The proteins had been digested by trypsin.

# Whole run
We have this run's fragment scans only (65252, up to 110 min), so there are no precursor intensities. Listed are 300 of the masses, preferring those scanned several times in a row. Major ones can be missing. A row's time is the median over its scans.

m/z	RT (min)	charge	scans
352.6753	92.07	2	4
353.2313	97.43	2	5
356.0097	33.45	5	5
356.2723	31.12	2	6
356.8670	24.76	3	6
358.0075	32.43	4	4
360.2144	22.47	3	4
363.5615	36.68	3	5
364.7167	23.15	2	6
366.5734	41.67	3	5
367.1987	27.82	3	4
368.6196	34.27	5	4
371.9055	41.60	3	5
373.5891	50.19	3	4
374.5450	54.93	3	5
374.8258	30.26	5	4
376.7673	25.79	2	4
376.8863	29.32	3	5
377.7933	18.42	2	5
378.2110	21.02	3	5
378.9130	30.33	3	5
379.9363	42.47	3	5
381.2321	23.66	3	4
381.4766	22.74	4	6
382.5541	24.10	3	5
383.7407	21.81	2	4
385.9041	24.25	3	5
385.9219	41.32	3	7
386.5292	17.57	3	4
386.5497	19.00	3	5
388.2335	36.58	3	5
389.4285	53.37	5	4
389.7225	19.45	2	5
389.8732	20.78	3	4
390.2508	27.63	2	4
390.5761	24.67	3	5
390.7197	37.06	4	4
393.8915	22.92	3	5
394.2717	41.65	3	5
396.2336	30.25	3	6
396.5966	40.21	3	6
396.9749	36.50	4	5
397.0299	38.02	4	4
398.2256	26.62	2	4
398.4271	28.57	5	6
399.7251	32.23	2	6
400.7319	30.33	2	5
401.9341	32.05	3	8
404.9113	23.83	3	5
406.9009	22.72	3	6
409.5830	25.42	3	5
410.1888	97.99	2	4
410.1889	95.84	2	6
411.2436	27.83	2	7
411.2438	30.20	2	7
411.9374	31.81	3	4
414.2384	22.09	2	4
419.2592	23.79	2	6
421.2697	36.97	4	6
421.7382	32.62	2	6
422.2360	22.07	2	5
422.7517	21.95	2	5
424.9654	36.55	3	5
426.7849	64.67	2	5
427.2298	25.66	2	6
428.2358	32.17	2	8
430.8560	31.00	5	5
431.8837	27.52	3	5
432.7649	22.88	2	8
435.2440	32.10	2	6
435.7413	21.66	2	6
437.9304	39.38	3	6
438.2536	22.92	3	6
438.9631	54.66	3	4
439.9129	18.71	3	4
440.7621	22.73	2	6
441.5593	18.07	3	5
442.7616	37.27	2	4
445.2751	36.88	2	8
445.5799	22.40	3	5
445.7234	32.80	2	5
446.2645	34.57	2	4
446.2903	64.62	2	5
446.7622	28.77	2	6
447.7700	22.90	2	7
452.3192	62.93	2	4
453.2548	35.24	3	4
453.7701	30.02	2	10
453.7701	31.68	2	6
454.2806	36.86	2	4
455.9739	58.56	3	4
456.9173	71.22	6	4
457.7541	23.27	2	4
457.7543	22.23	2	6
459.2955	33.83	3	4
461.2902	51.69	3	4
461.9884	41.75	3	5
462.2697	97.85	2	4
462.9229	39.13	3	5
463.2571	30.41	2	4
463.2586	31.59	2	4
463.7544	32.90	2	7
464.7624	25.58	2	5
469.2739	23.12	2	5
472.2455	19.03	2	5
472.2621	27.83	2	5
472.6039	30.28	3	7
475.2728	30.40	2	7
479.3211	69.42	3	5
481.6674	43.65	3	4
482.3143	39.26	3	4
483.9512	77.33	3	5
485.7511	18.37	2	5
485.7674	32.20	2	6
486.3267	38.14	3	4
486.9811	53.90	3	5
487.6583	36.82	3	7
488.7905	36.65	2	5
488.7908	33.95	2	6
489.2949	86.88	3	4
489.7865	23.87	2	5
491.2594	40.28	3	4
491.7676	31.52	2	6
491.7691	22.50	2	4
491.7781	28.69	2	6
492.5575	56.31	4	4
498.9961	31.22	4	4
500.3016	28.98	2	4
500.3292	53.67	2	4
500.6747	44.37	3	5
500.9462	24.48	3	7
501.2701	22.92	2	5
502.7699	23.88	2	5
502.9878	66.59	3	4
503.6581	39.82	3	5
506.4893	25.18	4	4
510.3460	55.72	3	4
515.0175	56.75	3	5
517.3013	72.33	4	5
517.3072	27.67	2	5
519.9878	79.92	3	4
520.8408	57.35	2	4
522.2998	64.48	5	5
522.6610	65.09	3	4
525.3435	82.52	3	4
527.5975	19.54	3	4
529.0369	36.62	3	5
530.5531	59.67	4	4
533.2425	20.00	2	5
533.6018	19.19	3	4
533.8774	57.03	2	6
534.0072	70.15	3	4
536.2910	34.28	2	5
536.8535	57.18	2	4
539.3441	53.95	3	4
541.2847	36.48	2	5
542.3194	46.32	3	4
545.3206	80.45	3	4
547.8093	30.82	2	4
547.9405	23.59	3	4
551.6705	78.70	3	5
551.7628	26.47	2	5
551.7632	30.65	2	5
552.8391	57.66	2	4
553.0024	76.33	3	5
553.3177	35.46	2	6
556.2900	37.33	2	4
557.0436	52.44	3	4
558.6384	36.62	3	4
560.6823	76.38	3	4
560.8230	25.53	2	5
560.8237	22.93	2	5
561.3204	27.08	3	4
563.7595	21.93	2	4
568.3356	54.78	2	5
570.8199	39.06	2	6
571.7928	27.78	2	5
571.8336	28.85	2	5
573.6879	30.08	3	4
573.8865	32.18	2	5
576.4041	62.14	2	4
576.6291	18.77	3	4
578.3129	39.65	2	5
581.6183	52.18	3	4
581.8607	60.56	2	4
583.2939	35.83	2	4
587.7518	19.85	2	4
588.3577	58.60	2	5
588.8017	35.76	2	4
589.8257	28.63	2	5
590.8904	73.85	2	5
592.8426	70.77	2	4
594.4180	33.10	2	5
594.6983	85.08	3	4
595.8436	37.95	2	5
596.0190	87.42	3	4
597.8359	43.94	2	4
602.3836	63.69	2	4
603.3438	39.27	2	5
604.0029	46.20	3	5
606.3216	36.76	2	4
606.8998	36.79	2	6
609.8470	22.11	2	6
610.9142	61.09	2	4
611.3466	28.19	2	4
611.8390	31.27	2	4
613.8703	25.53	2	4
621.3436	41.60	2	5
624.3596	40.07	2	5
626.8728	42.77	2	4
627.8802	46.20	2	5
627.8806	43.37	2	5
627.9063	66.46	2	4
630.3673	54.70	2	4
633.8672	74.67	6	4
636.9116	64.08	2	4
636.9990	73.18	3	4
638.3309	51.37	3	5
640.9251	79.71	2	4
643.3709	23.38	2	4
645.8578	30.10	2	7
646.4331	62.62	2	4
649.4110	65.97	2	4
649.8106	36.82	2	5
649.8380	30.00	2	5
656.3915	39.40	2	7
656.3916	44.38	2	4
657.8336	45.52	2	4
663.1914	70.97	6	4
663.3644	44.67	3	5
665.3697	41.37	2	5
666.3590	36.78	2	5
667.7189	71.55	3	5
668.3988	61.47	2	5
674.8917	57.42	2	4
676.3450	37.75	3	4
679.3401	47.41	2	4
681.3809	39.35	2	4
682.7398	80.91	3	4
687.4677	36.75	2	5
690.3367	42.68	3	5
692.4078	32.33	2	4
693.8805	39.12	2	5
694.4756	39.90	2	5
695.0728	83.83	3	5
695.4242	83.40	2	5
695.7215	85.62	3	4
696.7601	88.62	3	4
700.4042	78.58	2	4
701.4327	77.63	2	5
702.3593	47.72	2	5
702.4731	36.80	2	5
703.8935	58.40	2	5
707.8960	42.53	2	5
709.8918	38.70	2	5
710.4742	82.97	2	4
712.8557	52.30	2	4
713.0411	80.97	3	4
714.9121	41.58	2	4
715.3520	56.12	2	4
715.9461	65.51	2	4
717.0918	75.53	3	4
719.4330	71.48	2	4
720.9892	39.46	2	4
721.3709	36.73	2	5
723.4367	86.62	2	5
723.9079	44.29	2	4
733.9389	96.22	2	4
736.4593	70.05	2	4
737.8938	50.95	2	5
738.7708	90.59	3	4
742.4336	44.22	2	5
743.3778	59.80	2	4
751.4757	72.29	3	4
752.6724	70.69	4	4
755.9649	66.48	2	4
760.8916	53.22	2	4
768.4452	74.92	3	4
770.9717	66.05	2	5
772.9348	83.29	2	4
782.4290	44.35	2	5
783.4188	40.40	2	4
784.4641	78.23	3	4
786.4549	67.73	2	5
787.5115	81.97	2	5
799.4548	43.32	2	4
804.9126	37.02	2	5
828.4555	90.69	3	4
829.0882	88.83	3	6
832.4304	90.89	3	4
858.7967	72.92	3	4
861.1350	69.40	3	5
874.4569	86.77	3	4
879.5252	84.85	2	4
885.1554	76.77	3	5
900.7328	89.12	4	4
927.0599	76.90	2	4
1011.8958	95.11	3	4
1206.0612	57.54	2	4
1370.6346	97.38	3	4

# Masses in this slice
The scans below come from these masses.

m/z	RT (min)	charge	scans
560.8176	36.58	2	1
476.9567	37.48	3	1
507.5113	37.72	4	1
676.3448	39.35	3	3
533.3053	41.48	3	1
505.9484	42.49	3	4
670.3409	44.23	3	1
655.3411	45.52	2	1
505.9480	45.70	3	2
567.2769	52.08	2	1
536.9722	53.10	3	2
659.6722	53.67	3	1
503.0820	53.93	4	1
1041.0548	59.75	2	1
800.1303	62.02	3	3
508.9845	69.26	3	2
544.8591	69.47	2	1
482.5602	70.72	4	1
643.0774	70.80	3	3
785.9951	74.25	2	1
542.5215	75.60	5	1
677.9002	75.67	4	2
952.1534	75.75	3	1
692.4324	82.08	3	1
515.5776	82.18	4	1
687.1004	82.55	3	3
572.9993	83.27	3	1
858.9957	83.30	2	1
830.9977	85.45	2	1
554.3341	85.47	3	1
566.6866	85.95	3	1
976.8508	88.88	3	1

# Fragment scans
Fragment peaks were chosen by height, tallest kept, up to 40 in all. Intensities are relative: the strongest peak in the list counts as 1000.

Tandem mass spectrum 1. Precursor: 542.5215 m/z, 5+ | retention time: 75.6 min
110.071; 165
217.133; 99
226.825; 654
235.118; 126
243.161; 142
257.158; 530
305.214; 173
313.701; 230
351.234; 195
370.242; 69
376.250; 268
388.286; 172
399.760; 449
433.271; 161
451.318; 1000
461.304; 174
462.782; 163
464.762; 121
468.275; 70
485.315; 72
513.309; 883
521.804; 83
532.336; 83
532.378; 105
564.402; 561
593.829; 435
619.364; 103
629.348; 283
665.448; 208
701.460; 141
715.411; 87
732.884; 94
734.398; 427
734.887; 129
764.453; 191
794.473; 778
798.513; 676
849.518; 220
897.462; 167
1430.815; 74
Fragment assignments: 451.32 [y1 +K(+304.21)] | 564.40 [y2 +L] | 665.45 [y3 +T] | 376.25 [b1 +(+304.21)-A] | 433.27 [b2 +G] | 532.34 [b3 +V] | 734.40 [b5 +SD] | 897.46 [b6 +Y] | 764.45 [b9++ +VVK(+304.21)] | 305.21 [intact tag]
Suggested sequence: (+304.21)-AGVSDYVVK(+304.21)PFNSATLK(+304.21), confident

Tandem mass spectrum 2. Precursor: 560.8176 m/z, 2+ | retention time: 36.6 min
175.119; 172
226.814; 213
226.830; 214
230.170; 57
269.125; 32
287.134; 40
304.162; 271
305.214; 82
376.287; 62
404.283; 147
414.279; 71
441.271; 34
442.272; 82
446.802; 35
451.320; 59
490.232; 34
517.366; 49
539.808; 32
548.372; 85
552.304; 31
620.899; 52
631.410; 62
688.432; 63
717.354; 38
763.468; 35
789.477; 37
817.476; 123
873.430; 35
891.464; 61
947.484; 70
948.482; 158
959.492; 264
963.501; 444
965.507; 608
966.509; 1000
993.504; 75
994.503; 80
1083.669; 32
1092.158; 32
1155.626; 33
Fragment assignments: 175.12 [y1 +R] | 304.16 [y2 +E] | 717.35 [y6] | 404.28 [b1 +(+304.21)-V] | 517.37 [b2 +I] | 631.41 [b3 +N] | 688.43 [b4 +G] | 817.48 [b5 +E] | 287.13 [y2-NH3] | 376.29 [a1] | 789.48 [a5] | 552.30 [prec-NH3++] | 305.21 [intact tag]
Suggested sequence: (+304.21)-VINGEER, confident

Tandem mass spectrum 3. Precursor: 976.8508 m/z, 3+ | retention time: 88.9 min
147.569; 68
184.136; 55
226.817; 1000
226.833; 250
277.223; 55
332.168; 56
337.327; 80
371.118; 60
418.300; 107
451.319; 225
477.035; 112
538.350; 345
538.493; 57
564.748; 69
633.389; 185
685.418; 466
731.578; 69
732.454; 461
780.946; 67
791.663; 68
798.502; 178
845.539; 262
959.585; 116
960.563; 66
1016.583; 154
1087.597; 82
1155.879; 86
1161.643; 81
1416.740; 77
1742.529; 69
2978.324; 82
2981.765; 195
Fragment assignments: 451.32 [y1 +K(+304.21)] | 538.35 [y2 +S] | 685.42 [y3 +F] | 798.50 [y4 +I] | 1016.58 [y6 +SM] | 1087.60 [y7 +A] | 1416.74 [y11] | 418.30 [b1 +(+304.21)-I] | 633.39 [b3 +TN] | 732.45 [b4 +V] | 845.54 [b5 +I] | 960.56 [b6 +N(+0.98)] | 1161.64 [b8 +NS]
Suggested sequence: (+304.21)-ITNVIN(+0.98)NSFGFGGTNASMIFSK(+304.21), possible; alternatively (+304.21)-ITNVINN(+0.98)SFGFGGTNASMIFSK(+304.21), possible

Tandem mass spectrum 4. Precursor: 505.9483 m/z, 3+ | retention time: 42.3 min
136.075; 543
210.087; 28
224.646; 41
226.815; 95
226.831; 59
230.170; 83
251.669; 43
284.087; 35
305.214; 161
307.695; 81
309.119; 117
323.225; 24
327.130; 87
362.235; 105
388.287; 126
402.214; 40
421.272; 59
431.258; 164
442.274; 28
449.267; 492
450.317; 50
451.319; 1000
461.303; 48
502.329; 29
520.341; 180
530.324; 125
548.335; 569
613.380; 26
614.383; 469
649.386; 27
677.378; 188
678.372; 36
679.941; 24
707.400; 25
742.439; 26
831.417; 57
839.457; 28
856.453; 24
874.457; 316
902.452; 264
Fragment assignments: 451.32 [y1 +K(+304.21)] | 614.38 [y2 +Y] | 307.70 [y2++] | 742.44 [y4 +GA] | 839.46 [y5 +N(-17.03)] | 362.24 [b1 +(+304.21)-G] | 449.27 [b2 +S] | 548.34 [b3 +V] | 677.38 [b4 +E] | 831.42 [b6 +N(-17.03)G] | 902.45 [b7 +A] | 431.26 [b2-H2O] | 530.32 [b3-H2O] | 421.27 [a2] | 520.34 [a3] | 649.39 [a4] | 874.46 [a7] | 284.09 [internal EN(-17.03)G] | 136.08 [immonium Y] | 305.21 [intact tag]
Suggested sequence: (+304.21)-GSVEN(-17.03)GAYK(+304.21), probable

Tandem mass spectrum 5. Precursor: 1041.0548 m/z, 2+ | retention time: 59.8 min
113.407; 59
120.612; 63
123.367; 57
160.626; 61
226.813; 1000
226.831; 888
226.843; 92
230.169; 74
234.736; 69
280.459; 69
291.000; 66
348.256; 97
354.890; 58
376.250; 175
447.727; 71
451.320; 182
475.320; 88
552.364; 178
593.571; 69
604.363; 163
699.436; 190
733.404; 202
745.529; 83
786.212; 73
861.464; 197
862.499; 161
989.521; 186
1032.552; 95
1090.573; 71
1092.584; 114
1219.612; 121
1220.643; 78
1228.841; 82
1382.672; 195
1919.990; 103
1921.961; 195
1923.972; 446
Fragment assignments: 451.32 [y1 +K(+304.21)] | 552.36 [y2 +T] | 699.44 [y3 +F] | 862.50 [y4 +Y] | 1092.58 [y6 +TE] | 1220.64 [y7 +Q] | 376.25 [b1 +(+304.21)-A] | 475.32 [b2 +V] | 604.36 [b3 +E] | 733.40 [b4 +E] | 861.46 [b5 +Q] | 989.52 [b6 +Q] | 1090.57 [b7 +T] | 1219.61 [b8 +E] | 1382.67 [b9 +Y] | 348.26 [a1]
Suggested sequence: (+304.21)-AVEEQQTEYFTK(+304.21), confident

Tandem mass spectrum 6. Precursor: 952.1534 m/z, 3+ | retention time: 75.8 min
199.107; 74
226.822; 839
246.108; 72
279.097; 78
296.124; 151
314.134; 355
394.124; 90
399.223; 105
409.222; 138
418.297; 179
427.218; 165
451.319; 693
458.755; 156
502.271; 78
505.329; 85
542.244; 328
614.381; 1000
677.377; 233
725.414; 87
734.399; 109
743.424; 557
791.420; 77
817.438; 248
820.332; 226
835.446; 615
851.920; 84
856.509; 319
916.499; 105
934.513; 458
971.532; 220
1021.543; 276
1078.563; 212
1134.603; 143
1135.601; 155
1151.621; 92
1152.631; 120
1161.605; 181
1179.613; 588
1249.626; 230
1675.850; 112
Fragment assignments: 451.32 [y1 +K(+304.21)] | 614.38 [y2 +Y] | 743.42 [y3 +E] | 856.51 [y4 +L] | 971.53 [y5 +D] | 1134.60 [y6 +Y] | 1249.63 [y7 +D] | 418.30 [b1 +(+304.21)-L] | 505.33 [b2 +S] | 677.38 [b4 +GD] | 734.40 [b5 +G] | 835.45 [b6 +T] | 934.51 [b7 +V] | 1021.54 [b8 +S] | 1078.56 [b9 +G] | 1179.61 [b10 +T] | 725.41 [y3-H2O] | 817.44 [b6-H2O] | 916.50 [b7-H2O] | 1161.61 [b10-H2O] | 1151.62 [a10] | 199.11 [internal TP] | 246.11 [internal SGT] | 279.10 [internal DY] | 296.12 [internal PTD-H2O] | 314.13 [internal PTD] | 394.12 [internal DYD] | 427.22 [internal PTDI] | 542.24 [internal PTDID] | 1135.60 [y6 isotope] | 1152.63 [a10 isotope]
Suggested sequence: (+304.21)-LSGDGTVSGTPTDIDYDLEYK(+304.21), confident

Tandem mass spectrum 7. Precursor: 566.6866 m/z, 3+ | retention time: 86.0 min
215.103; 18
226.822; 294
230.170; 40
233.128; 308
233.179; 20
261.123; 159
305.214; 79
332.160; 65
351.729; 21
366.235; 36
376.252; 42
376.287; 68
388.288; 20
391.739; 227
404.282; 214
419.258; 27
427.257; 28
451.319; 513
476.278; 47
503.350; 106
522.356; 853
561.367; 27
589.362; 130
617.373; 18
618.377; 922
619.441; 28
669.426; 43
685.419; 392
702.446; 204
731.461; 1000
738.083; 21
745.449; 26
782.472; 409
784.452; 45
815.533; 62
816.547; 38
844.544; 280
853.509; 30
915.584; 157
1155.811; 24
Fragment assignments: 451.32 [y1 +K(+304.21)] | 522.36 [y2 +A] | 669.43 [y3 +F] | 784.45 [y4 +D] | 419.26 [b1 +(+304.21)-N] | 476.28 [b2 +G] | 589.36 [b3 +I] | 702.45 [b4 +L] | 815.53 [b5 +L] | 685.42 [b4-NH3] | 561.37 [a3] | 305.21 [intact tag]
Suggested sequence: (+304.21)-NGILLVDFAK(+304.21), confident
Probably mixed in: (+304.21)-VVDLLAPYAK(+304.21), 3+, precursor 566.35. Ions: 503.35 [b2] | 618.38 [b3] | 731.46 [b4] | 782.47 [y4] | 844.54 [b5] | 853.51 [y5] | 915.58 [b6]

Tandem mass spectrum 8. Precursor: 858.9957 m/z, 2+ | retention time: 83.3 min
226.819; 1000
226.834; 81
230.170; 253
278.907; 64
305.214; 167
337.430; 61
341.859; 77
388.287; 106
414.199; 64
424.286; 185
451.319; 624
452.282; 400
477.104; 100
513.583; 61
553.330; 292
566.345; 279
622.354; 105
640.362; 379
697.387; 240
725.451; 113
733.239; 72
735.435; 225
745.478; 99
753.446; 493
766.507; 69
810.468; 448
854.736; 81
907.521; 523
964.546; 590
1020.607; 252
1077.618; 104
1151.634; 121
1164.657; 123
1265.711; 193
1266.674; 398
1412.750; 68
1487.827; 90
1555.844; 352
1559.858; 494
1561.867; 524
Fragment assignments: 451.32 [y1 +K(+304.21)] | 566.35 [y2 +D] | 697.39 [y3 +M] | 964.55 [y6 +GPL] | 1077.62 [y7 +L] | 1164.66 [y8 +S] | 1265.71 [y9 +T] | 452.28 [b1 +(+304.21)-F] | 553.33 [b2 +T] | 640.36 [b3 +S] | 753.45 [b4 +L] | 810.47 [b5 +G] | 907.52 [b6 +P] | 1020.61 [b7 +L] | 1151.63 [b8 +M] | 1266.67 [b9 +D] | 622.35 [b3-H2O] | 735.44 [b4-H2O] | 424.29 [a1] | 725.45 [a4] | 305.21 [intact tag]
Suggested sequence: (+304.21)-FTSLGPLMDK(+304.21), confident

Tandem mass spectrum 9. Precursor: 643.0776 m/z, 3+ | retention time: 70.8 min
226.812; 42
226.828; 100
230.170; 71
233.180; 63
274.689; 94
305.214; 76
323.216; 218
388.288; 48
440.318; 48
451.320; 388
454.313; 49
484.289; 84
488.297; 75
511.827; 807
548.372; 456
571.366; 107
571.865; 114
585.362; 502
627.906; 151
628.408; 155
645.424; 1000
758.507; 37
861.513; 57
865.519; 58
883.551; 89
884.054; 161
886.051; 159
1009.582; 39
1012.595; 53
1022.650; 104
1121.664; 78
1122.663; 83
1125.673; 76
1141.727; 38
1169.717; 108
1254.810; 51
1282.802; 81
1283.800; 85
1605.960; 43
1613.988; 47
Fragment assignments: 451.32 [y1 +K(+304.21)] | 548.37 [y2 +P] | 274.69 [y2++] | 645.42 [y3 +P] | 323.22 [y3++] | 758.51 [y4 +I] | 454.31 [b3++ +(+304.21)-K(+304.21)GL] | 1022.65 [b4 +D] | 511.83 [b4++] | 1169.72 [b5 +F] | 585.36 [b5++] | 1282.80 [b6 +I] | 1141.73 [a5] | 1254.81 [a6] | 305.21 [intact tag] | 1283.80 [b6 isotope]
Suggested sequence: (+304.21)-K(+304.21)GLDFIPPK(+304.21), confident

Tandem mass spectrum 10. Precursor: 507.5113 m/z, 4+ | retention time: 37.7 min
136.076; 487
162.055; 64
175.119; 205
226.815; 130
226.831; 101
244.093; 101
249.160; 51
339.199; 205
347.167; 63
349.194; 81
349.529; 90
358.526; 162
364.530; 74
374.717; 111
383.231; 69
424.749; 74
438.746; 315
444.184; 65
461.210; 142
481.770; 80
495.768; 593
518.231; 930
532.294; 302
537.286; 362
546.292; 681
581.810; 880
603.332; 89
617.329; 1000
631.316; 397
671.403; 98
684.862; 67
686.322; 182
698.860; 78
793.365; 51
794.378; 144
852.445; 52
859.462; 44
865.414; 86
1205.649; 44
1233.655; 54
Fragment assignments: 175.12 [y1 +R] | 347.17 [y3 +GD] | 461.21 [y4 +N] | 518.23 [y5 +G] | 631.32 [y6 +I] | 794.38 [y7 +Y] | 865.41 [y8 +A] | 339.20 [b3++ +(+304.21)-RTD] | 374.72 [b4++ +A] | 438.75 [b5++ +Q] | 495.77 [b6++ +N] | 546.29 [b7++ +T] | 581.81 [b8++ +A] | 1233.66 [b9 +A] | 617.33 [b9++] | 698.86 [b10++ +Y] | 444.18 [y4-NH3] | 859.46 [b5-NH3] | 537.29 [b7-H2O++] | 1205.65 [a9] | 136.08 [immonium Y]
Suggested sequence: (+304.21)-RTDAQNTAAYIGNGDR, confident

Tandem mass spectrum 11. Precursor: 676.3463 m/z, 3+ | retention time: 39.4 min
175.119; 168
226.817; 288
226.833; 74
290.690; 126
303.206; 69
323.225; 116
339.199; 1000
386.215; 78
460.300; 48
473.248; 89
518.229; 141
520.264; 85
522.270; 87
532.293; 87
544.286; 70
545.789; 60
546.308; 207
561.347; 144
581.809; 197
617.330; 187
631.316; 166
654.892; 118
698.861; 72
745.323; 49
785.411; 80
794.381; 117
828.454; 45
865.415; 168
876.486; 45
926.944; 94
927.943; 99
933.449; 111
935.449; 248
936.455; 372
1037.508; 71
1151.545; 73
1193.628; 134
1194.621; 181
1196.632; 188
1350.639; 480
The same neutral mass as scan 10, at another charge, but 2 min later. Recurring here: scan 10's b8++, b9++, b10++, y1, y5, y6, y7 and y8.
Fragment assignments: 175.12 [y1 +R] | 518.23 [y5] | 631.32 [y6 +I] | 794.38 [y7 +Y] | 865.42 [y8 +A] | 936.46 [y9 +A] | 1037.51 [y10 +T] | 1151.55 [y11 +N] | 1350.64 [y13 +AQ] | 339.20 [b3++ +(+304.21)-RTD] | 876.49 [b5 +AQ] | 581.81 [b8++ +NTA] | 617.33 [b9++ +A] | 698.86 [b10++ +Y]
Suggested sequence: (+304.21)-RTDAQNTAAYIGNGDR, confident

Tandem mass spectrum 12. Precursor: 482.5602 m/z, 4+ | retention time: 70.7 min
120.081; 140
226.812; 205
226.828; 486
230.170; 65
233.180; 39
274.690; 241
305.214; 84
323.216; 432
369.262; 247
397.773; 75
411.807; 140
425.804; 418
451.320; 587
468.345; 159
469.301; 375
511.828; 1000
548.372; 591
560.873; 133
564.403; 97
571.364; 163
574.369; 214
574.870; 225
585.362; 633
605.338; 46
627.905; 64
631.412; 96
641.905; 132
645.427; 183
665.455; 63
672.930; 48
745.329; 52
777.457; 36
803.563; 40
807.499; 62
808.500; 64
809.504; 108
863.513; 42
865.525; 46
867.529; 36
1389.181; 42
The same neutral mass as scan 9, at another charge and at about the same time. Recurring here: scan 9's b4++, b5++, y1, y2, y2++, y3 and y3++.
Fragment assignments: 451.32 [y1 +K(+304.21)] | 548.37 [y2 +P] | 274.69 [y2++] | 645.43 [y3 +P] | 323.22 [y3++] | 369.26 [b1++ +(+304.21)-K(+304.21)] | 397.77 [b2++ +G] | 511.83 [b4++ +LD] | 585.36 [b5++ +F] | 641.91 [b6++ +I] | 120.08 [immonium F] | 305.21 [intact tag]
Suggested sequence: (+304.21)-K(+304.21)GLDFIPPK(+304.21), confident

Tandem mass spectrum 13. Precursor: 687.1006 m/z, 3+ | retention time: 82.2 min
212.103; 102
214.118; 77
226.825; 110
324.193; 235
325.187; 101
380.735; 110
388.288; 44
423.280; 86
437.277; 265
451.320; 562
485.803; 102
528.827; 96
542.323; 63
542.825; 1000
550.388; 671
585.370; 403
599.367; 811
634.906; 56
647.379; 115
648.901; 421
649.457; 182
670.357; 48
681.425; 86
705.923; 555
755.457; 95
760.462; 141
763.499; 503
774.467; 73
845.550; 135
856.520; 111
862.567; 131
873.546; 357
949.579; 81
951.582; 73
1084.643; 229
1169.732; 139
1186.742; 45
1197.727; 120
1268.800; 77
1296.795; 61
Fragment assignments: 451.32 [y1 +K(+304.21)] | 550.39 [y2 +V] | 649.46 [y3 +V] | 763.50 [y4 +N] | 862.57 [y5 +V] | 1186.74 [y8 +PNL] | 647.38 [b3 +(+304.21)-RAD] | 324.19 [b3++] | 760.46 [b4 +L] | 380.74 [b4++] | 873.55 [b5 +I] | 437.28 [b5++] | 485.80 [b6++ +P] | 1084.64 [b7 +N] | 542.83 [b7++] | 1197.73 [b8 +L] | 599.37 [b8++] | 1296.80 [b9 +V] | 648.90 [b9++] | 705.92 [b10++ +N] | 755.46 [b11++ +V] | 585.37 [y8-NH3++] | 856.52 [b5-NH3] | 845.55 [a5] | 1169.73 [a8] | 1268.80 [a9] | 681.43 [prec-NH3+++] | 212.10 [internal PN] | 214.12 [internal VN] | 325.19 [internal IPN]
Suggested sequence: (+304.21)-RADLIPNLVNVVK(+304.21), confident

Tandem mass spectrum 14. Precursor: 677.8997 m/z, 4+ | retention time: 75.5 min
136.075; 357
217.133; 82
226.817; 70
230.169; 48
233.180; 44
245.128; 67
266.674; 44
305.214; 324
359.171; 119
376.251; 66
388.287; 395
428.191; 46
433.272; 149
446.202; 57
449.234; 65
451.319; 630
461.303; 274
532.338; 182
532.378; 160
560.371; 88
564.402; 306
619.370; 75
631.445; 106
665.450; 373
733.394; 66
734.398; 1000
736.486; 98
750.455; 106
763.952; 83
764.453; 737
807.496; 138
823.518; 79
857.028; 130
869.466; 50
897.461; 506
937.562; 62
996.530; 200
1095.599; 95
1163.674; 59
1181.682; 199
The same neutral mass as scan 1, in a different charge state and at about the same time. Shared peaks include that scan's b2, b3, b5, b6, b9++, y1, y2 and y3.
Fragment assignments: 451.32 [y1 +K(+304.21)] | 564.40 [y2 +L] | 665.45 [y3 +T] | 736.49 [y4 +A] | 823.52 [y5 +S] | 937.56 [y6 +N] | 1181.68 [y8 +PF] | 807.50 [y9++ +K(+304.21)] | 857.03 [y10++ +V] | 376.25 [b1 +(+304.21)-A] | 433.27 [b2 +G] | 532.34 [b3 +V] | 619.37 [b4 +S] | 734.40 [b5 +D] | 897.46 [b6 +Y] | 996.53 [b7 +V] | 1095.60 [b8 +V] | 764.45 [b9++ +K(+304.21)] | 1163.67 [y8-H2O] | 869.47 [a6] | 217.13 [internal PF-CO] | 245.13 [internal PF] | 359.17 [internal PFN] | 446.20 [internal PFNS] | 532.38 [internal VK(+304.21)] | 631.45 [internal VVK(+304.21)] | 136.08 [immonium Y] | 305.21 [intact tag]
Suggested sequence: (+304.21)-AGVSDYVVK(+304.21)PFNSATLK(+304.21), confident

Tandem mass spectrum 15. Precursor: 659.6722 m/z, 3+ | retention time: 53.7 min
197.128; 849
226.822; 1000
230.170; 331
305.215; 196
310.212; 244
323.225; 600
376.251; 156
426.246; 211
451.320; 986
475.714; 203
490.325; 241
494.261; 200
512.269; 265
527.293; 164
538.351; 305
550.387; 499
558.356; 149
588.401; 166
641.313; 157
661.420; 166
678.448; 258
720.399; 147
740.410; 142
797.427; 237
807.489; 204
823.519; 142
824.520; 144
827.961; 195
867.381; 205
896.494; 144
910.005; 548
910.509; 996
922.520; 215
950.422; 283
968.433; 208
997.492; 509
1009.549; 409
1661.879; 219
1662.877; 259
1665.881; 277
Fragment assignments: 426.25 [y4] | 527.29 [y5 +T] | 797.43 [y8 +AQA] | 896.49 [y9 +V] | 867.38 [b5] | 968.43 [b6 +T] | 950.42 [b6-H2O] | 305.22 [intact tag]
Suggested sequence: (+304.21)-MSDNDTIVAQATPPGR, probable

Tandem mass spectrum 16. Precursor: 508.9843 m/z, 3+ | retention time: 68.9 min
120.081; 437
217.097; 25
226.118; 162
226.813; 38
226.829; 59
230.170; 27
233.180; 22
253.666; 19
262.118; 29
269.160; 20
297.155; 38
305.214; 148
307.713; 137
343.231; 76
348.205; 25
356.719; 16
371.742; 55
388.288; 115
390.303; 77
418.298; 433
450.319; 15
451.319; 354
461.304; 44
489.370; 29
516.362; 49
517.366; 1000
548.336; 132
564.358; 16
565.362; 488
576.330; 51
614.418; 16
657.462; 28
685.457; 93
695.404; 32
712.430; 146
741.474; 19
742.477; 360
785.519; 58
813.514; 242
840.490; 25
Fragment assignments: 451.32 [y1 +K(+304.21)] | 565.36 [y2 +N] | 712.43 [y3 +F] | 356.72 [y3++] | 840.49 [y5 +GA] | 418.30 [b1 +(+304.21)-I] | 517.37 [b2 +V] | 614.42 [b3 +P] | 685.46 [b4 +A] | 742.48 [b5 +G] | 813.51 [b6 +A] | 548.34 [y2-NH3] | 695.40 [y3-NH3] | 348.21 [y3-NH3++] | 390.30 [a1] | 489.37 [a2] | 657.46 [a4] | 785.52 [a6] | 226.12 [internal PAG] | 262.12 [internal FN] | 297.16 [internal PAGA] | 120.08 [immonium F] | 305.21 [intact tag]
Suggested sequence: (+304.21)-IVPAGAFNK(+304.21), confident

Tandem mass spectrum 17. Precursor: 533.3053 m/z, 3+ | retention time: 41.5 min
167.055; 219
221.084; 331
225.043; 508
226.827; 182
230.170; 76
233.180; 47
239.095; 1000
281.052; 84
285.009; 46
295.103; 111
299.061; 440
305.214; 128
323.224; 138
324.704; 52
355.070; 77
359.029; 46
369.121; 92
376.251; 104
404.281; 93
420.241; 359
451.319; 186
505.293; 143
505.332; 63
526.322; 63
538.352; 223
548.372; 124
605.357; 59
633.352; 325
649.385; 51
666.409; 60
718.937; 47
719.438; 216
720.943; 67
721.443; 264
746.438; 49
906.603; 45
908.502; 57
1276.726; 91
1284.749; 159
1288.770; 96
Fragment assignments: 451.32 [y1 +K(+304.21)] | 538.35 [y2 +S] | 666.41 [y3 +Q] | 376.25 [b1 +(+304.21)-A] | 505.29 [b2 +E] | 633.35 [b3 +Q] | 746.44 [b4 +I] | 649.39 [y3-NH3] | 324.70 [y3-H2O++] | 719.44 [y4-H2O] | 605.36 [a3] | 305.21 [intact tag]
Suggested sequence: (+304.21)-AEQIN(+0.98)AQSK(+304.21), probable

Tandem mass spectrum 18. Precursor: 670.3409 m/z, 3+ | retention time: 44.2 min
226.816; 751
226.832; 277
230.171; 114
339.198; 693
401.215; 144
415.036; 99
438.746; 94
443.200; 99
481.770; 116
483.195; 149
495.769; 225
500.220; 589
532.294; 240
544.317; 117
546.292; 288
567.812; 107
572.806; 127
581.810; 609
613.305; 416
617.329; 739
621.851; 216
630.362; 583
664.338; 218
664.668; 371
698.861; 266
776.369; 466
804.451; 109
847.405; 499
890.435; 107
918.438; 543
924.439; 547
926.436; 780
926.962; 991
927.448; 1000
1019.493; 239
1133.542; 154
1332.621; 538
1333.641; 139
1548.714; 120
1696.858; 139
Relative to scan 10, the neutral mass is about 18.02 Da lighter. Shared peaks include that scan's b3++, b5++, b6++, b7++, b8++, b9++ and b10++. Shifted by that mass: that scan's y4 to 443.20, y5 to 500.22, y6 to 613.31, y7 to 776.37, y8 to 847.41.
Fragment assignments: 443.20 [y4] | 500.22 [y5 +G] | 613.31 [y6 +I] | 776.37 [y7 +Y] | 847.41 [y8 +A] | 918.44 [y9 +A] | 1019.49 [y10 +T] | 1133.54 [y11 +N] | 1332.62 [y13 +AQ] | 1548.71 [y15 +TD] | 339.20 [b3++ +(+304.21)-RTD] | 438.75 [b5++ +AQ] | 495.77 [b6++ +N] | 546.29 [b7++ +T] | 581.81 [b8++ +A] | 617.33 [b9++ +A] | 698.86 [b10++ +Y] | 483.20 [y5-NH3] | 572.81 [b8-H2O++] | 664.34 [prec-H2O+++] | 664.67 [prec-NH3+++]
Suggested sequence: (+304.21)-RTDAQNTAAYIGNGD(-18.01)R, possible

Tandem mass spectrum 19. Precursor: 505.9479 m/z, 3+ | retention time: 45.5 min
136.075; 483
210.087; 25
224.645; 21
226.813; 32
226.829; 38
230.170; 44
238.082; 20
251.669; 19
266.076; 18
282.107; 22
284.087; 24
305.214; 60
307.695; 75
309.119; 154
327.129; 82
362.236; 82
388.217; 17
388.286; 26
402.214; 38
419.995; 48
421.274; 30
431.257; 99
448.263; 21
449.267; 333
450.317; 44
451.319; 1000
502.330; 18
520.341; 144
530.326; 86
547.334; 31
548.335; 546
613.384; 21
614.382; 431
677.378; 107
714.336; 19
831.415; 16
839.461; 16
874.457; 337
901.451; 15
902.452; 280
The same precursor as scan 4, but 3 min later. Recurring here: that scan's b3, b4, b6, b7, y1, y2, y2++ and y5.
Fragment assignments: 451.32 [y1 +K(+304.21)] | 614.38 [y2 +Y] | 307.70 [y2++] | 839.46 [y5 +N(-17.03)GA] | 362.24 [b1 +(+304.21)-G] | 449.27 [b2 +S] | 548.34 [b3 +V] | 677.38 [b4 +E] | 831.42 [b6 +N(-17.03)G] | 902.45 [b7 +A] | 431.26 [b2-H2O] | 530.33 [b3-H2O] | 421.27 [a2] | 520.34 [a3] | 874.46 [a7] | 266.08 [internal EN(-17.03)G-H2O] | 284.09 [internal EN(-17.03)G] | 136.08 [immonium Y] | 305.21 [intact tag]
Suggested sequence: (+304.21)-GSVEN(-17.03)GAYK(+304.21), likely

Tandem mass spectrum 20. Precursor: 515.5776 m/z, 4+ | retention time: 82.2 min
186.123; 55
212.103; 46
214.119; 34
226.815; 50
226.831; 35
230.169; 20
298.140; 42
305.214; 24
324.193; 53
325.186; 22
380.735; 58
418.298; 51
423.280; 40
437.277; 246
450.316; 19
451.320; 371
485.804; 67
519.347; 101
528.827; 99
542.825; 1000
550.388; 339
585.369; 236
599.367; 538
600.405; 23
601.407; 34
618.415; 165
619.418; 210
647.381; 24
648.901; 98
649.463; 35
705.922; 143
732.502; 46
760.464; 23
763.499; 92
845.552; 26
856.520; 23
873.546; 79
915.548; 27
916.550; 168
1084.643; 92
Same neutral mass as scan 13, at another charge and at about the same time. The peaks in common include that scan's b7, b7++, b8++, b9++, b10++, y1, y2 and y4.
Fragment assignments: 451.32 [y1 +K(+304.21)] | 550.39 [y2 +V] | 763.50 [y4 +NV] | 647.38 [b3 +(+304.21)-RAD] | 324.19 [b3++] | 760.46 [b4 +L] | 380.74 [b4++] | 873.55 [b5 +I] | 437.28 [b5++] | 485.80 [b6++ +P] | 1084.64 [b7 +N] | 542.83 [b7++] | 599.37 [b8++ +L] | 648.90 [b9++ +V] | 705.92 [b10++ +N] | 585.37 [y8-NH3++] | 856.52 [b5-NH3] | 845.55 [a5] | 186.12 [internal VN-CO] | 212.10 [internal PN] | 214.12 [internal VN] | 325.19 [internal IPN] | 305.21 [intact tag]
Suggested sequence: (+304.21)-RADLIPNLVNVVK(+304.21), confident

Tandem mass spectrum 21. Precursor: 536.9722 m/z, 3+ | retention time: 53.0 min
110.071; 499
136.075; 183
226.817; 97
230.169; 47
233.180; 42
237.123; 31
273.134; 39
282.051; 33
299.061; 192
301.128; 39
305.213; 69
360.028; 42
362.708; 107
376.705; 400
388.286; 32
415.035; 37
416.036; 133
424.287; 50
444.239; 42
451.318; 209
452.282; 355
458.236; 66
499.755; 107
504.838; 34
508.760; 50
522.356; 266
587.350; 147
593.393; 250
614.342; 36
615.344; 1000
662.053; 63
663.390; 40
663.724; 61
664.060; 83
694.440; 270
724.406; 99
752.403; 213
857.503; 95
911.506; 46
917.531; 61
Fragment assignments: 451.32 [y1 +K(+304.21)] | 522.36 [y2 +A] | 593.39 [y3 +A] | 694.44 [y4 +T] | 857.50 [y5 +Y] | 452.28 [b1 +(+304.21)-F] | 615.34 [b2 +Y] | 752.40 [b3 +H] | 376.71 [b3++] | 458.24 [b4++ +Y] | 508.76 [b5++ +T] | 499.76 [b5-H2O++] | 424.29 [a1] | 587.35 [a2] | 724.41 [a3] | 273.13 [internal YH-CO] | 301.13 [internal YH] | 110.07 [immonium H] | 136.08 [immonium Y] | 305.21 [intact tag]
Suggested sequence: (+304.21)-FYHYTAAK(+304.21), confident

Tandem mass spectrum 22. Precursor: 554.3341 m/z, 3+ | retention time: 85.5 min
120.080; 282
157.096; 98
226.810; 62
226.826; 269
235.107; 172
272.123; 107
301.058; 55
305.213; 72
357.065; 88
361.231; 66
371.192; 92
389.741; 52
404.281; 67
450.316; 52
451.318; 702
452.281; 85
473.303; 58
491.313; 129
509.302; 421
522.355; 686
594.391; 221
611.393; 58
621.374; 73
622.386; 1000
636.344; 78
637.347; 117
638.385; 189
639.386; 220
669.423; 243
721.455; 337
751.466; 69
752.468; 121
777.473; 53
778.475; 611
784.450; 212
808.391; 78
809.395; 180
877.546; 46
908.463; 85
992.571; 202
Fragment assignments: 451.32 [y1 +K(+304.21)] | 522.36 [y2 +A] | 669.42 [y3 +F] | 784.45 [y4 +D] | 452.28 [b1 +(+304.21)-F] | 509.30 [b2 +G] | 622.39 [b3 +I] | 721.46 [b4 +V] | 778.48 [b5 +G] | 877.55 [b6 +V] | 992.57 [b7 +D] | 594.39 [a3] | 157.10 [internal VG] | 272.12 [internal GVD] | 371.19 [internal VGVD] | 120.08 [immonium F] | 305.21 [intact tag]
Suggested sequence: (+304.21)-FGIVGVDFAK(+304.21), confident
Probably mixed in: (+304.21)-VSFIVGDSLNFR, 3+, precursor 553.31. Ions: 491.31 [b2] | 636.34 [y5] | 638.39 [b3] | 751.47 [b4] | 808.39 [y7]

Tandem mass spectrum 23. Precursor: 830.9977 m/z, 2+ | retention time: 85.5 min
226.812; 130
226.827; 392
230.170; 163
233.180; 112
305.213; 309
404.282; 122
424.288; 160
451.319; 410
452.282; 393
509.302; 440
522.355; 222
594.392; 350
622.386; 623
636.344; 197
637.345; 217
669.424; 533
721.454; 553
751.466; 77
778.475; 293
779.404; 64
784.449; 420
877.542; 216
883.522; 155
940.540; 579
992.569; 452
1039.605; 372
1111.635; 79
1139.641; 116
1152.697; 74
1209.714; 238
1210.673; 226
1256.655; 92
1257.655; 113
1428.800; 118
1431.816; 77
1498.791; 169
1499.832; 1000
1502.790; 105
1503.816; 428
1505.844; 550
The same neutral mass as scan 22, at another charge and at about the same time. Recurring here: that scan's b4, b5, b6, b7, y1, y2, y3 and y4.
Fragment assignments: 451.32 [y1 +K(+304.21)] | 522.36 [y2 +A] | 669.42 [y3 +F] | 784.45 [y4 +D] | 883.52 [y5 +V] | 940.54 [y6 +G] | 1039.61 [y7 +V] | 1152.70 [y8 +I] | 1209.71 [y9 +G] | 452.28 [b1 +(+304.21)-F] | 509.30 [b2 +G] | 622.39 [b3 +I] | 721.45 [b4 +V] | 778.48 [b5 +G] | 877.54 [b6 +V] | 992.57 [b7 +D] | 1139.64 [b8 +F] | 1210.67 [b9 +A] | 424.29 [a1] | 594.39 [a3] | 305.21 [intact tag]
Suggested sequence: (+304.21)-FGIVGVDFAK(+304.21), confident

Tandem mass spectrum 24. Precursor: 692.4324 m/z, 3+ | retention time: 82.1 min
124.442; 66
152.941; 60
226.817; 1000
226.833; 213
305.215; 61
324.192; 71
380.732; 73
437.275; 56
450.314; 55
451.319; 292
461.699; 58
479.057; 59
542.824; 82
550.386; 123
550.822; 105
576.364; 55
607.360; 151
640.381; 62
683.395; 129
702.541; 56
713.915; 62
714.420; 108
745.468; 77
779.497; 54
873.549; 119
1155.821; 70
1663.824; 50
Compared with scan 20, the neutral mass is about 15.99 Da heavier. Shared peaks include scan 20's b3++, b4++, b5, b5++, y1 and y2. Shifted by that mass, divided by the ion's charge: scan 20's b7++ to 550.82, b8++ to 607.36, b10++ to 713.92.
Fragment assignments: 451.32 [y1 +K(+304.21)] | 550.39 [y2 +V] | 324.19 [b3++ +(+304.21)-RAD] | 380.73 [b4++ +L] | 873.55 [b5 +I] | 437.28 [b5++] | 550.82 [b7++ +P(+15.99)N] | 607.36 [b8++ +L] | 713.92 [b10++ +VN] | 305.22 [intact tag]
Suggested sequence: (+304.21)-RADLIP(+15.99)NLVNVVK(+304.21), likely

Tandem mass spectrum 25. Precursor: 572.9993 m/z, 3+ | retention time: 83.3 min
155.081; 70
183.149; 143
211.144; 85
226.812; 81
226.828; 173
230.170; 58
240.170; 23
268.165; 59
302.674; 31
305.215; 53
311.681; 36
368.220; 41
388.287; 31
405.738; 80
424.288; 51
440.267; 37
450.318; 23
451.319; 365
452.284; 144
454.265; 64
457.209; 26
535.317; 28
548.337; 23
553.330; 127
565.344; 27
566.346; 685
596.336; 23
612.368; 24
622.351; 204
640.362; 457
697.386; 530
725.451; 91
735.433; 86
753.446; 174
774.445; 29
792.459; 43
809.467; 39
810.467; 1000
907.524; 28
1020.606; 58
Same neutral mass as scan 8, in a different charge state and at about the same time. Recurring here: that scan's b3, b4, b5, b6, b7, y1, y2 and y3.
Fragment assignments: 451.32 [y1 +K(+304.21)] | 566.35 [y2 +D] | 697.39 [y3 +M] | 405.74 [y4++ +L] | 454.27 [y5++ +P] | 452.28 [b1 +(+304.21)-F] | 553.33 [b2 +T] | 640.36 [b3 +S] | 753.45 [b4 +L] | 810.47 [b5 +G] | 907.52 [b6 +P] | 1020.61 [b7 +L] | 548.34 [y2-H2O] | 535.32 [b2-H2O] | 622.35 [b3-H2O] | 735.43 [b4-H2O] | 792.46 [b5-H2O] | 424.29 [a1] | 612.37 [a3] | 725.45 [a4] | 155.08 [internal GP] | 183.15 [internal PL-CO] | 211.14 [internal PL] | 268.17 [internal LGP] | 457.21 [internal PLMD] | 305.22 [intact tag]
Suggested sequence: (+304.21)-FTSLGPLMDK(+304.21), confident

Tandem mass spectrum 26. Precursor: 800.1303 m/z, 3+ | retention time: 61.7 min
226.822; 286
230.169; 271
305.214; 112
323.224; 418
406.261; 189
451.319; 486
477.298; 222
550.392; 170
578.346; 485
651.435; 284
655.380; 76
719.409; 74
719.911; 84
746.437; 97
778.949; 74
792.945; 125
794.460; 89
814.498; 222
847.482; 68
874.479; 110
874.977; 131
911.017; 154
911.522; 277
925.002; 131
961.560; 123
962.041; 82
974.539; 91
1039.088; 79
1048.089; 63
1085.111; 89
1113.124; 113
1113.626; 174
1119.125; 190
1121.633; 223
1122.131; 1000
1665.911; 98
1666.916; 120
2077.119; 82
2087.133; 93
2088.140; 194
Fragment assignments: 451.32 [y1 +K(+304.21)] | 550.39 [y2 +V] | 651.44 [y3 +T] | 406.26 [b1 +(+304.21)-T] | 477.30 [b2 +A] | 305.21 [intact tag]
Suggested sequence: (+304.21)-TAAFGIPLIEN(+0.98)IDSTVK(+304.21), possible; alternatively (+304.21)-M(+15.99)NK(+304.21)EIATATYTVK(+304.21), unlikely
Another sequence also explains some of the peaks.

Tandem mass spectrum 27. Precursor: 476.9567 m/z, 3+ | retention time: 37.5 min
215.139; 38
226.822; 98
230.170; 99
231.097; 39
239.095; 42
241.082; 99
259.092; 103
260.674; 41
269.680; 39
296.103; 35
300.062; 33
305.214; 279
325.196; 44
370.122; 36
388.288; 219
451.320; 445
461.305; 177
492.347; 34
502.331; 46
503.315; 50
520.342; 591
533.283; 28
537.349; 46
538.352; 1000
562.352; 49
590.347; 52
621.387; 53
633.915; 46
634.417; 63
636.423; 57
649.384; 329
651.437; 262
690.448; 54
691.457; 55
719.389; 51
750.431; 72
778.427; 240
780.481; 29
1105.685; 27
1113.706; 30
Fragment assignments: 451.32 [y1 +K(+304.21)] | 538.35 [y2 +S] | 269.68 [y2++] | 651.44 [y3 +L] | 780.48 [y4 +E] | 520.34 [b2 +SK(+304.21)] | 260.67 [b2++] | 649.38 [b3 +E] | 325.20 [b3++] | 778.43 [b4 +E] | 502.33 [b2-H2O] | 503.32 [b2-NH3] | 492.35 [a2] | 621.39 [a3] | 750.43 [a4] | 231.10 [internal EE-CO] | 241.08 [internal EE-H2O] | 259.09 [internal EE] | 562.35 [internal K(+304.21)E] | 305.21 [intact tag]
Suggested sequence: SK(+304.21)EELSK(+304.21), probable

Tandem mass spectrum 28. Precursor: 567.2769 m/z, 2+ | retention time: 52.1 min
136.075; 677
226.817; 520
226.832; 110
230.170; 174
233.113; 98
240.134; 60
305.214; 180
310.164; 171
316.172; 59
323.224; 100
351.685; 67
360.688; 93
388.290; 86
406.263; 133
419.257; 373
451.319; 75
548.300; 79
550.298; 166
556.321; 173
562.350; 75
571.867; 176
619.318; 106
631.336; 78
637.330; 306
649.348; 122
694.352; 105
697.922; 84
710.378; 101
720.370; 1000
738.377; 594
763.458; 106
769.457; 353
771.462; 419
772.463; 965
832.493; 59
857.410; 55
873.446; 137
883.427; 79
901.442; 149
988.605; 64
Fragment assignments: no ion series assigned
Suggested sequence: no confident match

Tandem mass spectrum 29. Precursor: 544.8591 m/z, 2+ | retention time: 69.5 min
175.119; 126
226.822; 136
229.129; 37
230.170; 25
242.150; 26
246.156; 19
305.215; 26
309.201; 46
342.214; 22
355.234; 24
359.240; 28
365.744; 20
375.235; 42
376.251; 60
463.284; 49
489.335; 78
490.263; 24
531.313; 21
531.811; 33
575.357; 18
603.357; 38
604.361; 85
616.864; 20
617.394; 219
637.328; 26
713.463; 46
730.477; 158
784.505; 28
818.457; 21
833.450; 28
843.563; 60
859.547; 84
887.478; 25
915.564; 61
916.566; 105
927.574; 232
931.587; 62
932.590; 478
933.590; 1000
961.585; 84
Fragment assignments: 175.12 [y1 +R] | 246.16 [y2 +A] | 359.24 [y3 +L] | 713.46 [y6 +LQL] | 376.25 [b1 +(+304.21)-A] | 489.34 [b2 +L] | 617.39 [b3 +Q] | 730.48 [b4 +L] | 843.56 [b5 +L] | 229.13 [y2-NH3] | 342.21 [y3-NH3] | 355.23 [internal LQL] | 305.22 [intact tag]
Suggested sequence: (+304.21)-ALQLLAR, confident

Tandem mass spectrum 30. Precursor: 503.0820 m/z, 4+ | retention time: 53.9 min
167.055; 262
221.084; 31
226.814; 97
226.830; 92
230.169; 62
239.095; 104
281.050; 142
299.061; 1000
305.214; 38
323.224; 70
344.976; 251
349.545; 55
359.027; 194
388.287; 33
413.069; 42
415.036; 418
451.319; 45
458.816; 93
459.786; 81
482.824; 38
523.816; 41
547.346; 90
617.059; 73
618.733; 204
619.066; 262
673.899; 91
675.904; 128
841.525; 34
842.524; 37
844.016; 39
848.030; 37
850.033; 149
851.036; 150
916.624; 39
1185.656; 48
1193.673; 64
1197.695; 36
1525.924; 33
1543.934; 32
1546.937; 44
Fragment assignments: 916.62 [y5] | 458.82 [y5++] | 482.82 [b3++ +(+304.21)-K(+304.21)NL] | 547.35 [b4++ +E] | 305.21 [intact tag]
Suggested sequence: (+304.21)-K(+304.21)NLEPLK(+304.21)VR, possible; alternatively (+304.21)-K(+304.21)NIEPLK(+304.21)VR, unlikely
I/L variants: identical fragment masses.

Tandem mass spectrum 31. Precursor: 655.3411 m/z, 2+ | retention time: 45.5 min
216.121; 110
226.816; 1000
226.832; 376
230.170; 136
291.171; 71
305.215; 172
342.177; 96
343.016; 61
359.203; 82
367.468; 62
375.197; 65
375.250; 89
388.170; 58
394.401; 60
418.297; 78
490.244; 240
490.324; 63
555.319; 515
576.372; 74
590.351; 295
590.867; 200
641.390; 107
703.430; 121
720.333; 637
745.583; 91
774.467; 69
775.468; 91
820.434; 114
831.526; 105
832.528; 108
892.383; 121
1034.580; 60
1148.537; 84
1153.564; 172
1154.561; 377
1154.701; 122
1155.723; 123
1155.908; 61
Fragment assignments: 359.20 [y3 +PSR] | 490.24 [y4 +M] | 720.33 [y6 +TE] | 892.38 [y8 +GN(+0.98)] | 418.30 [b1 +(+304.21)-I] | 590.35 [b3 +GN(+0.98)] | 820.43 [b5 +TE] | 342.18 [y3-NH3] | 305.22 [intact tag]
Suggested sequence: (+304.21)-IGN(+0.98)TEMPSR, confident

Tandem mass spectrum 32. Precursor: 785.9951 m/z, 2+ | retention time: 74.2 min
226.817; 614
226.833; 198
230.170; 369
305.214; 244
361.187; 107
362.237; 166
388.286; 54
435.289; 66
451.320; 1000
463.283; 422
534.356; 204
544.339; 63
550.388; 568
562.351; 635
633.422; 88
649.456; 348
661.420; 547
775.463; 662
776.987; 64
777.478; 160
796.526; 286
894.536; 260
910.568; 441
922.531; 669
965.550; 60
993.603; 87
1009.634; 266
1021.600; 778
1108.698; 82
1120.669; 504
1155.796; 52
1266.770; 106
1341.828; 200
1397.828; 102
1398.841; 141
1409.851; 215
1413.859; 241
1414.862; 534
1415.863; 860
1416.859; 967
Fragment assignments: 451.32 [y1 +K(+304.21)] | 550.39 [y2 +V] | 649.46 [y3 +V] | 796.53 [y4 +F] | 910.57 [y5 +N] | 1009.63 [y6 +V] | 1108.70 [y7 +V] | 362.24 [b1 +(+304.21)-G] | 463.28 [b2 +T] | 562.35 [b3 +V] | 661.42 [b4 +V] | 775.46 [b5 +N] | 922.53 [b6 +F] | 1021.60 [b7 +V] | 1120.67 [b8 +V] | 544.34 [b3-H2O] | 435.29 [a2] | 534.36 [a3] | 633.42 [a4] | 894.54 [a6] | 993.60 [a7] | 776.99 [prec-H2O++] | 777.48 [prec-NH3++] | 361.19 [internal VNF] | 305.21 [intact tag]
Suggested sequence: (+304.21)-GTVVNFVVK(+304.21), confident

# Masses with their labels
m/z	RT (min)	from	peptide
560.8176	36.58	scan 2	(+304.21)-VINGEER
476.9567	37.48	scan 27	SK(+304.21)EELSK(+304.21)
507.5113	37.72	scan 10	(+304.21)-RTDAQNTAAYIGNGDR
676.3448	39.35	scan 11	(+304.21)-RTDAQNTAAYIGNGDR
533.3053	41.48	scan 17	(+304.21)-AEQIN(+0.98)AQSK(+304.21)
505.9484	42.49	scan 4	(+304.21)-GSVEN(-17.03)GAYK(+304.21)
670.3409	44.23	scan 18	(+304.21)-RTDAQNTAAYIGNGD(-18.01)R (uncertain)
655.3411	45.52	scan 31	(+304.21)-IGN(+0.98)TEMPSR
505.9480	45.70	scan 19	(+304.21)-GSVEN(-17.03)GAYK(+304.21) (uncertain)
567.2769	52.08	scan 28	unknown
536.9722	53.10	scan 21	(+304.21)-FYHYTAAK(+304.21)
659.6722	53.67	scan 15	(+304.21)-MSDNDTIVAQATPPGR
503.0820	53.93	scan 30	(+304.21)-K(+304.21)NLEPLK(+304.21)VR (I or L uncertain)
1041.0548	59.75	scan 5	(+304.21)-AVEEQQTEYFTK(+304.21)
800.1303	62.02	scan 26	(+304.21)-TAAFGIPLIEN(+0.98)IDSTVK(+304.21) (only a guess)
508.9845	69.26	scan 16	(+304.21)-IVPAGAFNK(+304.21)
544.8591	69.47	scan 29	(+304.21)-ALQLLAR
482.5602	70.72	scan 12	(+304.21)-K(+304.21)GLDFIPPK(+304.21)
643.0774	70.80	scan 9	(+304.21)-K(+304.21)GLDFIPPK(+304.21)
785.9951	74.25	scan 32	(+304.21)-GTVVNFVVK(+304.21)
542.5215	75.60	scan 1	(+304.21)-AGVSDYVVK(+304.21)PFNSATLK(+304.21)
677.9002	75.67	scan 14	(+304.21)-AGVSDYVVK(+304.21)PFNSATLK(+304.21)
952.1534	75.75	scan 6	(+304.21)-LSGDGTVSGTPTDIDYDLEYK(+304.21)
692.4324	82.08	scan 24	(+304.21)-RADLIP(+15.99)NLVNVVK(+304.21) (uncertain)
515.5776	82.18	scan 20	(+304.21)-RADLIPNLVNVVK(+304.21)
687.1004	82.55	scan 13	(+304.21)-RADLIPNLVNVVK(+304.21)
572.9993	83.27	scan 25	(+304.21)-FTSLGPLMDK(+304.21)
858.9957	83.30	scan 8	(+304.21)-FTSLGPLMDK(+304.21)
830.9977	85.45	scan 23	(+304.21)-FGIVGVDFAK(+304.21)
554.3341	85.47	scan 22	(+304.21)-FGIVGVDFAK(+304.21)
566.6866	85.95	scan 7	(+304.21)-NGILLVDFAK(+304.21)
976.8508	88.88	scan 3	(+304.21)-ITNVIN(+0.98)NSFGFGGTNASMIFSK(+304.21) (uncertain)